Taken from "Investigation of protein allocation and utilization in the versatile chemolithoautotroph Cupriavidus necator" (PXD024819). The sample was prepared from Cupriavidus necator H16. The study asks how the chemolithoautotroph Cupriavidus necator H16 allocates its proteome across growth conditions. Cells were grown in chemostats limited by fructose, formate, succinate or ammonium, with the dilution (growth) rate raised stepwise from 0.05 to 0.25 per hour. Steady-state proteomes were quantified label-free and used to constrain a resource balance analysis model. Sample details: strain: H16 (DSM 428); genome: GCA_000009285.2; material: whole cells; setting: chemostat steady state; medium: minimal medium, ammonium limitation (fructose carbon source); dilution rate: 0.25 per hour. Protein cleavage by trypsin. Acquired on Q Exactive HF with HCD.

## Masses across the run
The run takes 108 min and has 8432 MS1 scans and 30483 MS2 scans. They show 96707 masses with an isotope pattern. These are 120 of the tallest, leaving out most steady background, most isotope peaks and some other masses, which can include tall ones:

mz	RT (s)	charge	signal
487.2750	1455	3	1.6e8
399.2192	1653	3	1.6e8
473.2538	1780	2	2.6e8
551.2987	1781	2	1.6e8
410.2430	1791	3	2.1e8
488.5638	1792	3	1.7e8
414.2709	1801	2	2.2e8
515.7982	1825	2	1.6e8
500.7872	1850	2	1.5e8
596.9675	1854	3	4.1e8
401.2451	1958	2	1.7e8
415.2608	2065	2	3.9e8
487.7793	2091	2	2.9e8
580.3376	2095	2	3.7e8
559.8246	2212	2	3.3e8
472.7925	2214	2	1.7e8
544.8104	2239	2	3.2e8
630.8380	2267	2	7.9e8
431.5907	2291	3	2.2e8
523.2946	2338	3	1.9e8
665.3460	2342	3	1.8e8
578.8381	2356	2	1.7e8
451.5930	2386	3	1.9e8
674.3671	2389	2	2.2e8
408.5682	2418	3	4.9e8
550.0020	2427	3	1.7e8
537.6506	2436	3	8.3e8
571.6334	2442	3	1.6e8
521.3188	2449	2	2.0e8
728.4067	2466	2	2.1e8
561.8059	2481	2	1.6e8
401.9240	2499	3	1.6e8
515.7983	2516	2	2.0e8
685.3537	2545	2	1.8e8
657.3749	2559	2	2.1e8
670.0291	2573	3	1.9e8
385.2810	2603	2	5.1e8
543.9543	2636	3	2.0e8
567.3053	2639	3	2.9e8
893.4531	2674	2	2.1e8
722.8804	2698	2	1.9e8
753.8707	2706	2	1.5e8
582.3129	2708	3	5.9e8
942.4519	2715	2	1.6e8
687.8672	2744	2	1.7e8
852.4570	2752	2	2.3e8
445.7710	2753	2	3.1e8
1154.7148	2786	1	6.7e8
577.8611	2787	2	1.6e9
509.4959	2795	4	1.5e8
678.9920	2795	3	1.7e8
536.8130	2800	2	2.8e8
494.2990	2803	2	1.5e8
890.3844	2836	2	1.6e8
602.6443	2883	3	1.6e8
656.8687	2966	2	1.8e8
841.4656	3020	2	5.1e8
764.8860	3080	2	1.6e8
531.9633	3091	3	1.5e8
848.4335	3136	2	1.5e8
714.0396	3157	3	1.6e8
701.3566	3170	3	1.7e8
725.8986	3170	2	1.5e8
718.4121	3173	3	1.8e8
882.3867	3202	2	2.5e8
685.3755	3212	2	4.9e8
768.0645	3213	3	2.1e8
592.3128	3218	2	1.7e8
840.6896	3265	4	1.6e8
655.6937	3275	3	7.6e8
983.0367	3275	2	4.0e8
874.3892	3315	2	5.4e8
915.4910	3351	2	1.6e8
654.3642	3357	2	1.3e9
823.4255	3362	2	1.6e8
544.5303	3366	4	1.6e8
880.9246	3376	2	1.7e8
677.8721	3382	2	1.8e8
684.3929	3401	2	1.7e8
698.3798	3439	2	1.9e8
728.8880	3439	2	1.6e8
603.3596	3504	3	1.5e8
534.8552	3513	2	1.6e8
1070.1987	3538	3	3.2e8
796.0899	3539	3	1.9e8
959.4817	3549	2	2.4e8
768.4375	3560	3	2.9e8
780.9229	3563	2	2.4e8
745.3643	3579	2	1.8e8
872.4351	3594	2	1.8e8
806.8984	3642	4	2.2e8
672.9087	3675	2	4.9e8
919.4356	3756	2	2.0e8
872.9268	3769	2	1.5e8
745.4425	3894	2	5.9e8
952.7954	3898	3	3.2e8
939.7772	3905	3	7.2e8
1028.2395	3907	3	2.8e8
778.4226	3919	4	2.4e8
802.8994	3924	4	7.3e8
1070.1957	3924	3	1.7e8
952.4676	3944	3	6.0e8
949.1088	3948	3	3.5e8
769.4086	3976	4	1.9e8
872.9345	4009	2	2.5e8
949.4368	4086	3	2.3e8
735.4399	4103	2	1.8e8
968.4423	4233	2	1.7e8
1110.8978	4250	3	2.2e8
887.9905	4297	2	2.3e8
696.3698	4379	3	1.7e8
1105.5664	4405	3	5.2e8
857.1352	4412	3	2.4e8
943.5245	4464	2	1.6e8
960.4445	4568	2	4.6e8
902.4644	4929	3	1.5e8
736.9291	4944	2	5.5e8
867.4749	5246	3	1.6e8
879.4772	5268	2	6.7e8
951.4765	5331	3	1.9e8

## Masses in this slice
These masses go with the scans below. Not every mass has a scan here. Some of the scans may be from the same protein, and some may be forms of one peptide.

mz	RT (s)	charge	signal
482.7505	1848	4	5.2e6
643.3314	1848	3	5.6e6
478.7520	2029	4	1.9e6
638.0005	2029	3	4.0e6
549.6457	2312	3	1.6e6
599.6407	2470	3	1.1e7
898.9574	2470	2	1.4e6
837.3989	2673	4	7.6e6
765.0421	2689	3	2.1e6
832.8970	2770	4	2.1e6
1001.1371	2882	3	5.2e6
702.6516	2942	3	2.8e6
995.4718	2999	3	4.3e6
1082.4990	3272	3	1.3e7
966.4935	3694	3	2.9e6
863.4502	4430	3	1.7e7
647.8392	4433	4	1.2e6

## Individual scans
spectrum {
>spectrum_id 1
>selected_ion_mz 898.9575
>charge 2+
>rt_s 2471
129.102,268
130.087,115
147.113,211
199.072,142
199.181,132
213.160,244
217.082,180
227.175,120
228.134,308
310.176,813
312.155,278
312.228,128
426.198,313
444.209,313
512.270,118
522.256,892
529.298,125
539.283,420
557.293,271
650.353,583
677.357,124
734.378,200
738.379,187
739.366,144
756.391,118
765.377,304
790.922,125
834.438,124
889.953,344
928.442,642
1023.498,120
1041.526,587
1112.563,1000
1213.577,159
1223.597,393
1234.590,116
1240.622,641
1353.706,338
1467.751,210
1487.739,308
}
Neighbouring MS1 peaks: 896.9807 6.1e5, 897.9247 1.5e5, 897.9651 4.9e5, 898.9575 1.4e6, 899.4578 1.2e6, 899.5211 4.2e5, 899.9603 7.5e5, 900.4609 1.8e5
Peaks accounted for: y_1 +K (147.113), y_2 +Y (310.176), y_4 +PD (522.256), y_5 +K (650.353), y_6 +D (765.377), y_7 +Y (928.442), y_8 +L (1041.526), y_9 +A (1112.563), y_10 +Q (1240.622), y_11 +L (1353.706), y_11++ (677.357), y_12 +N (1467.751), y_12++ (734.378), y_13++ +L (790.922), y_14++ +S (834.438), b_2 +ES (217.082), b_4 +LN (444.209), b_5 +L (557.293), b_7 +QA (756.391), b_13 (1487.739), y_1-H2O (129.102), y_1-NH3 (130.087), y_10-NH3 (1223.597), b_2-H2O (199.072), b_3-H2O (312.155), b_4-H2O (426.198), b_5-H2O (539.283), b_7-H2O (738.379), b_7-NH3 (739.366), a_5 (529.298), parent-H2O++ (889.953), internal LN (228.134)
Likeliest peptide: ESLNLQALYDKPDYK, near certain

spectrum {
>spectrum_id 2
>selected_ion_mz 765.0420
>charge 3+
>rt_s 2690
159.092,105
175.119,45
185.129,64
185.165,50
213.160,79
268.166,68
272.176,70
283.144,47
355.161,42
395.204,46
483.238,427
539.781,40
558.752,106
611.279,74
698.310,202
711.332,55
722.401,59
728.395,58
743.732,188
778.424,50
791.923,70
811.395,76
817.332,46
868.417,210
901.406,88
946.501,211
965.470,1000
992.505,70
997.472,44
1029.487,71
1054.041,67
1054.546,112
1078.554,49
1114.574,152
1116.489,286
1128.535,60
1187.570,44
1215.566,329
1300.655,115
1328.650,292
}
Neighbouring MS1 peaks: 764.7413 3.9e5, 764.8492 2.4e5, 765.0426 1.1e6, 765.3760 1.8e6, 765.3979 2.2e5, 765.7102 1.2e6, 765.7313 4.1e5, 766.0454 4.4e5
Peaks accounted for: y_1 +R (175.119), y_3 +YG (395.204), y_5 +SE (611.279), y_6 +S (698.310), y_7 +L (811.395), y_8 +G (868.417), y_9 +P (965.470), y_9++ (483.238), y_10 +L (1078.554), y_10++ (539.781), y_18++ (997.472), b_9 (1116.489), b_9++ (558.752), b_10 +V (1215.566), b_11 +L (1328.650), a_2 (272.176), a_10 (1187.570), a_11 (1300.655), internal VL-CO (185.165), internal VL (213.160), internal LPG (268.166), imm. W (159.092)
Likeliest peptide: WIEERGDTEVLPGLSSEYGR, near certain

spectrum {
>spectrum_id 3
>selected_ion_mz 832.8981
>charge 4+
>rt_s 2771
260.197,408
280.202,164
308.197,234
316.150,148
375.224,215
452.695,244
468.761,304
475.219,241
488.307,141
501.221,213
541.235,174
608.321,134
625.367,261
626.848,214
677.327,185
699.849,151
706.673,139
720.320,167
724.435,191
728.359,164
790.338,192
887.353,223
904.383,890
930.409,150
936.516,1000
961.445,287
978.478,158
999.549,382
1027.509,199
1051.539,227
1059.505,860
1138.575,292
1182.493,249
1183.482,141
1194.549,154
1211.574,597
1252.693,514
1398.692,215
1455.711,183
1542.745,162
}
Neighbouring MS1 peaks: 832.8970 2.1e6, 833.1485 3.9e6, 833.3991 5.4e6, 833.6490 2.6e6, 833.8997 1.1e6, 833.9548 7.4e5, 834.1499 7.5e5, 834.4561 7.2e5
Peaks accounted for: y_2 +LK (260.197), y_3 +D (375.224), y_4 +I (488.307), y_5 +H (625.367), y_6 +V (724.435), y_8 +PD (936.516), y_8++ (468.761), y_9 +D (1051.539), y_10 +S (1138.575), y_12 +PY (1398.692), y_12++ (699.849), y_13 +G (1455.711), y_13++ (728.359), y_14 +S (1542.745), y_17++ +YDT (961.445), y_19++ +PV (1059.505), y_19+++ (706.673), b_7 (790.338), b_8 +N (904.383), b_8++ (452.695), b_9++ +P (501.221), b_11 +PI (1211.574), b_8-NH3 (887.353), b_10-NH3++ (541.235), b_11-NH3 (1194.549), internal PPI (308.197), internal PVYD (475.219), internal PDVHID (677.327)
Likeliest peptide: TDKGEMQNPPIPVYDTSGPYSDPDVHIDLK, near certain

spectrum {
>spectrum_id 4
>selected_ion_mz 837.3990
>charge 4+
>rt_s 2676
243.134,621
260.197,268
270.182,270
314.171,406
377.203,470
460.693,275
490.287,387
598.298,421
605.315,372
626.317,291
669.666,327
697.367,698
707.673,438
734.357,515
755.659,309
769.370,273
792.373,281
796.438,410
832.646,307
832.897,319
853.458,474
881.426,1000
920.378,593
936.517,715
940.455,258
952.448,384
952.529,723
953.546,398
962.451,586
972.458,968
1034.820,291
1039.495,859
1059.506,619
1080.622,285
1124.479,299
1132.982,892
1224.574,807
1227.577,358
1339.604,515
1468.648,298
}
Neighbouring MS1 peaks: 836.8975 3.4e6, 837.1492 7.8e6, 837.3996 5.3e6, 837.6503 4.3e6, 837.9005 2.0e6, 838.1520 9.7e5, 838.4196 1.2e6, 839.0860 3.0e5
Peaks accounted for: y_2 +LK (260.197), y_8 (936.517), y_19++ (1059.506), b_8 (920.378), b_8++ (460.693), b_11 +PPI (1227.577), y_17-H2O++ (952.448), parent-NH3++++ (832.646), parent-NH3++++ isotope (832.897)
Likeliest peptide: TDKGEM[+15.9949]QNPPIPVYDTSGPYSDPDVHIDLK as its M+2 isotope, toss-up

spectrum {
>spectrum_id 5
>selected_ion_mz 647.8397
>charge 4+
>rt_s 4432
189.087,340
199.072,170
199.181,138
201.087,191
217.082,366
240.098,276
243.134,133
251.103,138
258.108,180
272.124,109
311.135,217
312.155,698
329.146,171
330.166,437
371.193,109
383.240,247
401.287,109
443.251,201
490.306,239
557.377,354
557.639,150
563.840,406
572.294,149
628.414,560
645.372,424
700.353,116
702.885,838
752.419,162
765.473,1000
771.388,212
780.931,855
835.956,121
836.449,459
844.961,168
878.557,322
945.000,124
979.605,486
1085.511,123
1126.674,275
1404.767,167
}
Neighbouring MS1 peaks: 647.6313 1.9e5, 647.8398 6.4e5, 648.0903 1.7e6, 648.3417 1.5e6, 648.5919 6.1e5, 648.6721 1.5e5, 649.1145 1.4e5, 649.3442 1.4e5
Peaks accounted for: y_3 +LLR (401.287), y_5 +GV (557.377), y_6 +A (628.414), y_7 +H (765.473), y_7++ (383.240), y_8 +I (878.557), y_9 +T (979.605), y_9++ (490.306), y_10 +F (1126.674), y_10++ (563.840), y_11++ +Y (645.372), y_12 +D (1404.767), y_12++ (702.885), y_13++ +V (752.419), y_14++ +G (780.931), y_15++ +Q (844.961), y_17++ +AE (945.000), b_2 +DT (217.082), b_3 +L (330.166), b_4 +I (443.251), b_5 +E (572.294), b_6 +Q (700.353), b_7 +A (771.388), b_10 +EQG (1085.511), y_15-H2O++ (835.956), y_15-NH3++ (836.449), b_2-H2O (199.072), b_3-H2O (312.155), a_2 (189.087), internal AE (201.087), internal EQ-H2O (240.098), internal IE (243.134), internal EQ (258.108), internal GVD (272.124), internal EQA-H2O (311.135), internal EQA (329.146), internal IEQ (371.193)
Likeliest peptide: DTLIEQAEQGVDYFTIHAGVLLR, near certain

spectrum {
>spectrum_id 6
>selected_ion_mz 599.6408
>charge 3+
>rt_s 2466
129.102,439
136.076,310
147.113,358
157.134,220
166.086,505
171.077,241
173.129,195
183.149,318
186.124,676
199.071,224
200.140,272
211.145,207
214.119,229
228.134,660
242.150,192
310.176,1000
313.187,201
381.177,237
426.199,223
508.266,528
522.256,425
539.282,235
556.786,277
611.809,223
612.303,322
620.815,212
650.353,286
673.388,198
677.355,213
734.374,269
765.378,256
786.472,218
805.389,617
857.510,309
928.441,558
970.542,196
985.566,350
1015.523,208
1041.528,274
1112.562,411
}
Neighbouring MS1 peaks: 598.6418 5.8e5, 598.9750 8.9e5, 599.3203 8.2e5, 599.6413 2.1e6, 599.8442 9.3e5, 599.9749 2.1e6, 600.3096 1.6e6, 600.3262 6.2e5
The same neutral mass as scan 1, at another charge and at about the same time. Shared peaks include scan 1's y_4, y_5, y_6, y_7, y_8, y_9, y_11++ and y_12++.
Peaks accounted for: y_1 +K (147.113), y_2 +Y (310.176), y_4 +PD (522.256), y_5 +K (650.353), y_6 +D (765.378), y_7 +Y (928.441), y_8 +L (1041.528), y_9 +A (1112.562), y_9++ (556.786), y_10++ +Q (620.815), y_11++ +L (677.355), y_12++ +N (734.374), y_1-H2O (129.102), y_10-H2O++ (611.809), y_10-NH3++ (612.303), b_2-H2O (199.071), b_4-H2O (426.199), b_5-H2O (539.282), internal LN-CO (200.140), internal LN (228.134), internal LQ (242.150), internal LQA (313.187), imm. Y (136.076)
Likeliest peptide: ESLNLQALYDKPDYK, near certain

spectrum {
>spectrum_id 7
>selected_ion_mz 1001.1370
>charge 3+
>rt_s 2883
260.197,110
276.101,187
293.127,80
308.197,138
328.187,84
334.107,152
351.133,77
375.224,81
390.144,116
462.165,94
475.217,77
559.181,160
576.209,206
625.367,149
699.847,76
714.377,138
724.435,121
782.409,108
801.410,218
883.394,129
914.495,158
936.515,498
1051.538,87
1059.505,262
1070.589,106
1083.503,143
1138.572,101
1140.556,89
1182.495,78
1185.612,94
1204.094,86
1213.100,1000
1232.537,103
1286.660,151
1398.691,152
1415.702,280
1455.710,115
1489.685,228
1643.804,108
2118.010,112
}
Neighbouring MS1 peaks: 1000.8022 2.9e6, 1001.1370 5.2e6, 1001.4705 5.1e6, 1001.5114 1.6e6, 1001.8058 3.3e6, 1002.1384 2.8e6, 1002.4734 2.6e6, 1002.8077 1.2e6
Peaks accounted for: y_2 +LK (260.197), y_3 +D (375.224), y_5 +HI (625.367), y_6 +V (724.435), y_8 +PD (936.515), y_9 +D (1051.538), y_10 +S (1138.572), y_12 +PY (1398.691), y_12++ (699.847), y_13 +G (1455.710), y_15 +TS (1643.804), y_19 (2118.010), y_19++ (1059.505), y_22++ +PPI (1213.100), b_3 +GEM[+15.9949] (334.107), b_4 +Q (462.165), b_5 +N (576.209), b_8 +PPI (883.394), y_22-H2O++ (1204.094), b_5-NH3 (559.181), internal M[+15.9949]Q (276.101), internal PPI (308.197), internal M[+15.9949]QN (390.144), internal PVYD (475.217)
Likeliest peptide: GEM[+15.9949]QNPPIPVYDTSGPYSDPDVHIDLK as its M+1 isotope, near certain

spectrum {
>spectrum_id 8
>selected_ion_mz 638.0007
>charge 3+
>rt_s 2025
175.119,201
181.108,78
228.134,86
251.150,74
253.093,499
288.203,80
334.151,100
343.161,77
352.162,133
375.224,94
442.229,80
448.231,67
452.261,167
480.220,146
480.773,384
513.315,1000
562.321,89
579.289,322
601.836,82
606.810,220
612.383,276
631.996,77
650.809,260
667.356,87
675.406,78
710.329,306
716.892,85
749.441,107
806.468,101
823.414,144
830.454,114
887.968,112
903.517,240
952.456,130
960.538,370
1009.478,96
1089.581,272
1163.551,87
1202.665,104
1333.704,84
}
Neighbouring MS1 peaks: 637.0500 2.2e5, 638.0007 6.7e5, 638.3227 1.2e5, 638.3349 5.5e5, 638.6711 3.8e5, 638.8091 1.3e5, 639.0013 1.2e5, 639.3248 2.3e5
Peaks accounted for: y_1 +R (175.119), y_4 +PLQ (513.315), y_5 +V (612.383), y_6 +H (749.441), y_6++ (375.224), y_7 +G (806.468), y_8 +P (903.517), y_8++ (452.261), y_9 +G (960.538), y_9++ (480.773), y_10 +E (1089.581), y_11 +I (1202.665), y_11++ (601.836), y_12 +M (1333.704), y_12++ (667.356), y_13++ +V (716.892), y_15++ +VQ (830.454), y_16++ +D (887.968), b_2 +HD (253.093), b_3 +V (352.162), b_4 +Q (480.220), b_5 +V (579.289), b_6 +M (710.329), b_7 +I (823.414), b_8 +E (952.456), b_9 +G (1009.478), b_11 +PG (1163.551), b_12++ +H (650.809), b_3-H2O (334.151), parent-H2O+++ (631.996), internal VQ (228.134), internal DVQ (343.161), internal DVQV (442.229)
Likeliest peptide: HDVQVMIEGPGHVPLQR, near certain

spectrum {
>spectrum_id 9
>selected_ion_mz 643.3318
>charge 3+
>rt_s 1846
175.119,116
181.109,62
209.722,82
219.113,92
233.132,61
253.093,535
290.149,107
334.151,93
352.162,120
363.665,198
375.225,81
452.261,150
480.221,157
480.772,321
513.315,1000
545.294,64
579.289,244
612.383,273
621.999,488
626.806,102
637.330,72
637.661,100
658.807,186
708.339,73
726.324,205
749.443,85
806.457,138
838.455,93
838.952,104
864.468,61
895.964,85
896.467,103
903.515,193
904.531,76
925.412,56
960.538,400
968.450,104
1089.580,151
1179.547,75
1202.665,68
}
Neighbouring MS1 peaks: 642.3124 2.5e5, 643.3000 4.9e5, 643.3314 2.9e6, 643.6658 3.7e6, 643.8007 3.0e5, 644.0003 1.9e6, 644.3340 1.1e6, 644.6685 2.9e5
Relative to scan 8, this peptide measures about 15.99 Da heavier. The peaks in common include scan 8's y_6++, y_7, y_8, y_8++, y_9, y_9++, y_10 and y_11. Moved by the same mass, divided by the ion's charge: scan 8's b_6 to 726.324, b_8 to 968.450, b_11 to 1179.547, b_12++ to 658.807, y_15++ to 838.455.
Peaks accounted for: y_1 +R (175.119), y_4 +PLQ (513.315), y_5 +V (612.383), y_6 +H (749.443), y_6++ (375.225), y_7 +G (806.457), y_8 +P (903.515), y_8++ (452.261), y_9 +G (960.538), y_9++ (480.772), y_10 +E (1089.580), y_10++ (545.294), y_11 +I (1202.665), y_15++ (838.455), y_16++ +D (895.964), b_2 +HD (253.093), b_3 +V (352.162), b_4 +Q (480.221), b_5 +V (579.289), b_5++ (290.149), b_6 +M[+15.9949] (726.324), b_6++ (363.665), b_8 +IE (968.450), b_11 +GPG (1179.547), b_12++ +H (658.807), b_13++ +V (708.339), b_3-H2O (334.151), parent-CH4SO+++ (621.999), parent-H2O+++ (637.330), parent-NH3+++ (637.661), y_15++ isotope (838.952), y_16++ isotope (896.467)
Likeliest peptide: HDVQVM[+15.9949]IEGPGHVPLQR, near certain

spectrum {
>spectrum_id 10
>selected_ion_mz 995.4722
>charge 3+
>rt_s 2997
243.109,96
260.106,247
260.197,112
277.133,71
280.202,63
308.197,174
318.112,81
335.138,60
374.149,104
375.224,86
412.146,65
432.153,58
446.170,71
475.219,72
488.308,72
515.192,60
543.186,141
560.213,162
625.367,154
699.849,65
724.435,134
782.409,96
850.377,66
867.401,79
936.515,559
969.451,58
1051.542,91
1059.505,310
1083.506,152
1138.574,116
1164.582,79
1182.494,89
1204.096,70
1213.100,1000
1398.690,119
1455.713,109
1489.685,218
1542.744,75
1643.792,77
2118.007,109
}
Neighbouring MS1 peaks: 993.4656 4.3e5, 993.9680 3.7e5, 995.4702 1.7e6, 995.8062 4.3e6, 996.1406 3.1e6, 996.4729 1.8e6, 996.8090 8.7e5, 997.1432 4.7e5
Relative to scan 3, this peptide measures about 344.17 Da lighter. The peaks in common include that scan's y_8, y_9, y_10, y_12, y_12++, y_13, y_14 and y_19++. Shifted by that mass: scan 3's b_7 to 446.170 (b_4 here), b_8 to 560.213 (b_5 here), b_11 to 867.401 (b_8 here).
Peaks accounted for: y_2 +LK (260.197), y_3 +D (375.224), y_4 +I (488.308), y_5 +H (625.367), y_6 +V (724.435), y_8 +PD (936.515), y_9 +D (1051.542), y_10 +S (1138.574), y_12 +PY (1398.690), y_12++ (699.849), y_13 +G (1455.713), y_14 +S (1542.744), y_15 +T (1643.792), y_19 (2118.007), y_19++ (1059.505), y_21++ +PI (1164.582), y_22++ +P (1213.100), b_3 +GEM (318.112), b_4 +Q (446.170), b_5 +N (560.213), b_8 +PPI (867.401), y_22-H2O++ (1204.096), b_5-NH3 (543.186), b_8-NH3 (850.377), internal QN (243.109), internal MQ (260.106), internal PPI (308.197), internal MQN (374.149), internal PVYD (475.219)
Likeliest peptide: GEMQNPPIPVYDTSGPYSDPDVHIDLK, near certain

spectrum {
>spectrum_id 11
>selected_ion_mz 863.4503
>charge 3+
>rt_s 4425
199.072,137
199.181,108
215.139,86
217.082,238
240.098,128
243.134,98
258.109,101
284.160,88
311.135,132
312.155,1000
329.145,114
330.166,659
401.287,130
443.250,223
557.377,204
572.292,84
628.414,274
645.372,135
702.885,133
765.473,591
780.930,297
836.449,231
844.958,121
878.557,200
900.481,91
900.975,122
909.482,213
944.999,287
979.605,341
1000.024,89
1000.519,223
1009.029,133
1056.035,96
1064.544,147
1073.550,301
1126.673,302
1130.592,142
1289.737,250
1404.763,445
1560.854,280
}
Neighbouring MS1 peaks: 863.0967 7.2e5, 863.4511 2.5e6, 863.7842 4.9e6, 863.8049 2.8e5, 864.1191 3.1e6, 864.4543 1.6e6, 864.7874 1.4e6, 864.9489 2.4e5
The same neutral mass as scan 5, in a different charge state and at about the same time. Shared peaks include that scan's y_9, y_10, y_11++, y_12, y_12++, y_14++, y_15++ and y_17++.
Peaks accounted for: y_3 +LLR (401.287), y_5 +GV (557.377), y_6 +A (628.414), y_7 +H (765.473), y_8 +I (878.557), y_9 +T (979.605), y_10 +F (1126.673), y_11 +Y (1289.737), y_11++ (645.372), y_12 +D (1404.763), y_12++ (702.885), y_14 +GV (1560.854), y_14++ (780.930), y_15++ +Q (844.958), y_16++ +E (909.482), y_17++ +A (944.999), y_18++ +Q (1009.029), y_19++ +E (1073.550), b_2 +DT (217.082), b_3 +L (330.166), b_4 +I (443.250), b_5 +E (572.292), y_15-NH3++ (836.449), y_16-H2O++ (900.481), y_16-NH3++ (900.975), y_18-H2O++ (1000.024), y_18-NH3++ (1000.519), y_19-H2O++ (1064.544), b_2-H2O (199.072), b_3-H2O (312.155), internal TL (215.139), internal EQ-H2O (240.098), internal IE (243.134), internal EQ (258.109), internal EQA-H2O (311.135), internal EQA (329.145)
Likeliest peptide: DTLIEQAEQGVDYFTIHAGVLLR, near certain

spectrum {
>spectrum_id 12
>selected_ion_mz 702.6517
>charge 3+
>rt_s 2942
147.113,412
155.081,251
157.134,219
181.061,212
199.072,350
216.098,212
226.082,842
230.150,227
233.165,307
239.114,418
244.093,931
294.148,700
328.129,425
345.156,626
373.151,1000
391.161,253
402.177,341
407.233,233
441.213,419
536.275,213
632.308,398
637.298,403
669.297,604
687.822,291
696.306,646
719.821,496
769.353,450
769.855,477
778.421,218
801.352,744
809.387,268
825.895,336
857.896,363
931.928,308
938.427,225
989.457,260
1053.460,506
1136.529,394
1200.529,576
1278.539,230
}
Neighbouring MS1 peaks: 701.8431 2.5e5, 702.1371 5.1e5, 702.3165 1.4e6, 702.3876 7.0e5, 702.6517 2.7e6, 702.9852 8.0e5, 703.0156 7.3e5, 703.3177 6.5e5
Peaks accounted for: y_1 +K (147.113), y_2 +M[+15.9949] (294.148), y_3 +I (407.233), y_4 +E (536.275), y_5 +C[+57.0215] (696.306), y_6 +I (809.387), y_7 +E (938.427), y_8 +D (1053.460), y_9 +F (1200.529), y_10++ +H (669.297), y_11++ +T (719.821), y_12++ +Y (801.352), y_13++ +L (857.896), b_2 +EN (244.093), b_3 +F (391.161), y_2-CH4SO (230.150), y_5-CH4SO (632.308), y_8-CH4SO (989.457), y_9-CH4SO (1136.529), y_10-CH4SO++ (637.298), y_11-CH4SO++ (687.822), y_12-CH4SO++ (769.353), y_13-CH4SO++ (825.895), b_2-H2O (226.082), b_3-H2O (373.151), b_10-H2O (1278.539), a_2 (216.098), internal TH (239.114), internal YTH (402.177), y_12-CH4SO++ isotope (769.855)
Likeliest peptide: ENFLYTHFDEIC[+57.0215]EIM[+15.9949]K as its M+1 isotope, near certain

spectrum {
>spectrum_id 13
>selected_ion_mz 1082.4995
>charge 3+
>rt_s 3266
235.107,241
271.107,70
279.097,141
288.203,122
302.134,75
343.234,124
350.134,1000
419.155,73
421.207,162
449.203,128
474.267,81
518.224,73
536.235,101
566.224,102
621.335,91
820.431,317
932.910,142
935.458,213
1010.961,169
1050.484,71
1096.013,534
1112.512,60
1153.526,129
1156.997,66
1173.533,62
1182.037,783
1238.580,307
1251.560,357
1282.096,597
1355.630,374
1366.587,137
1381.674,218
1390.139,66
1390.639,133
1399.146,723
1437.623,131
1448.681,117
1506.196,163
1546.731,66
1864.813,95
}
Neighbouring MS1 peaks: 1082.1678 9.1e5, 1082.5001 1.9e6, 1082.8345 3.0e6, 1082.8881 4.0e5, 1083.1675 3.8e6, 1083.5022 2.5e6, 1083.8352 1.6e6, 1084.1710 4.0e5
Peaks accounted for: y_2 +LR (288.203), y_4 +GE (474.267), y_5 +F (621.335), y_7 +AQ (820.431), y_8 +D (935.458), y_9 +D (1050.484), y_11 +SN (1251.560), y_12 +D (1366.587), y_13 +A (1437.623), y_17 (1864.813), y_17++ (932.910), y_18++ +R (1010.961), y_20++ +GL (1096.013), y_21++ +D (1153.526), y_22++ +G (1182.037), y_23++ +L (1238.580), y_24++ +S (1282.096), y_25++ +F (1355.630), y_26++ +S (1399.146), y_27++ +V (1448.681), y_28++ +D (1506.196), b_2 +AY (235.107), b_3 +D (350.134), b_4 +V (449.203), b_5 +S (536.235), b_13 (1381.674), y_22-NH3++ (1173.533), y_26-H2O++ (1390.139), y_26-NH3++ (1390.639), b_5-H2O (518.224), a_4 (421.207), internal YD (279.097), internal DVS (302.134)
Likeliest peptide: AYDVSFSLGDGLRPGC[+57.0215]IADSNDDAQFGELR, near certain

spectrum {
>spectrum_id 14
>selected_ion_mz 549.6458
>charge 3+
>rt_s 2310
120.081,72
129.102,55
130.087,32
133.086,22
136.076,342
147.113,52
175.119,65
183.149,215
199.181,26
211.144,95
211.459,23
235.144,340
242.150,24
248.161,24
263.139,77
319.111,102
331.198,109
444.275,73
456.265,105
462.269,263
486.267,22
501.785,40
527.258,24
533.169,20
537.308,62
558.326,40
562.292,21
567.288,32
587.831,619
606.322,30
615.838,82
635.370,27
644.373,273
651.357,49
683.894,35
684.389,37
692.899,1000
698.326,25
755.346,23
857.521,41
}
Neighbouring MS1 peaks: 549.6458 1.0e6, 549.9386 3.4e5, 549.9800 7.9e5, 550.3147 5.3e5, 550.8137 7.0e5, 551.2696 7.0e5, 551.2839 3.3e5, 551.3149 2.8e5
Peaks accounted for: y_1 +R (175.119), y_8++ (444.275), y_9++ +D (501.785), y_10++ +A (537.308), y_11++ +T (587.831), y_12++ +L (644.373), y_13++ +P (692.899), y_13+++ (462.269), b_2 +YV (263.139), y_12-H2O++ (635.370), y_13-H2O++ (683.894), b_13-H2O++ (684.389), a_2 (235.144), internal PL-CO (183.149), internal PL (211.144), imm. Y (136.076)
Likeliest peptide: YVPLTADRVTGIVSR, near certain

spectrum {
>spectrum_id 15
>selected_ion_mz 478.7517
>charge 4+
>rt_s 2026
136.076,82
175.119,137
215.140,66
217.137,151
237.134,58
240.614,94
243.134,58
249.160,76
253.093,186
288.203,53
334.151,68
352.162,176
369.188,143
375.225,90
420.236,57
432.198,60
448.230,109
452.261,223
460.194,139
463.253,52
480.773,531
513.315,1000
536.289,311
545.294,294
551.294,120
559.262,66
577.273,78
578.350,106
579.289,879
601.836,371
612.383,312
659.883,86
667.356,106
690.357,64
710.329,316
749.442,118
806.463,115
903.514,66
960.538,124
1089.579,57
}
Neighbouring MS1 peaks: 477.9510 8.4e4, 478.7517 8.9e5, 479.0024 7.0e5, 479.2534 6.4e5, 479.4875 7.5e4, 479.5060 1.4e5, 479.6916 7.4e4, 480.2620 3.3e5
Same neutral mass as scan 8, in a different charge state and at about the same time. Recurring here: scan 8's y_7, y_8, y_8++, y_9, y_9++, y_10, y_11++ and y_12++.
Peaks accounted for: y_1 +R (175.119), y_4 +PLQ (513.315), y_5 +V (612.383), y_6 +H (749.442), y_6++ (375.225), y_7 +G (806.463), y_8 +P (903.514), y_8++ (452.261), y_9 +G (960.538), y_9++ (480.773), y_10 +E (1089.579), y_10++ (545.294), y_11++ +I (601.836), y_12++ +M (667.356), b_2 +HD (253.093), b_3 +V (352.162), b_4++ +Q (240.614), b_5 +V (579.289), b_6 +M (710.329), y_10-H2O++ (536.289), b_3-H2O (334.151), a_5 (551.294), internal IE-CO (215.140), internal HV (237.134), internal IE (243.134)
Likeliest peptide: HDVQVMIEGPGHVPLQR, near certain

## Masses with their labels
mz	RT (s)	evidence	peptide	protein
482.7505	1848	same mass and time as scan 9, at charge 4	HDVQVM[+15.9949]IEGPGHVPLQR	thiC
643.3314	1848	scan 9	HDVQVM[+15.9949]IEGPGHVPLQR	thiC
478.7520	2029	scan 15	HDVQVMIEGPGHVPLQR	thiC
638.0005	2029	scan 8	HDVQVMIEGPGHVPLQR	thiC
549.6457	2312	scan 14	YVPLTADRVTGIVSR	thiC
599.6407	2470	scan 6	ESLNLQALYDKPDYK	thiC
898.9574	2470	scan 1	ESLNLQALYDKPDYK	thiC
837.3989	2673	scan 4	TDKGEM[+15.9949]QNPPIPVYDTSGPYSDPDVHIDLK as its M+2 isotope (uncertain)	thiC, if the peptide is right
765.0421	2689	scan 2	WIEERGDTEVLPGLSSEYGR	thiC
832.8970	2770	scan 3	TDKGEMQNPPIPVYDTSGPYSDPDVHIDLK	thiC
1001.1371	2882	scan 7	GEM[+15.9949]QNPPIPVYDTSGPYSDPDVHIDLK as its M+1 isotope	thiC
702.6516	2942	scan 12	ENFLYTHFDEIC[+57.0215]EIM[+15.9949]K as its M+1 isotope	thiC
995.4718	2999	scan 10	GEMQNPPIPVYDTSGPYSDPDVHIDLK	thiC
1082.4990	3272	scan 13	AYDVSFSLGDGLRPGC[+57.0215]IADSNDDAQFGELR	thiC
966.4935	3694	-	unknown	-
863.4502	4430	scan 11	DTLIEQAEQGVDYFTIHAGVLLR	thiC
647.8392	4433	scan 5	DTLIEQAEQGVDYFTIHAGVLLR	thiC

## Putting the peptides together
- Scans 1, 2, 3, 5, 6, 7, 8, 9, 10, 11, 12, 13, 14 and 15: 9 peptides of Phosphomethylpyrimidine synthase (thiC, Q0KF34). These scans cover residues 52-81, 91-110, 160-174, 315-352, 367-412 and 424-440 of its 626 residues. Scan 4 may belong here too.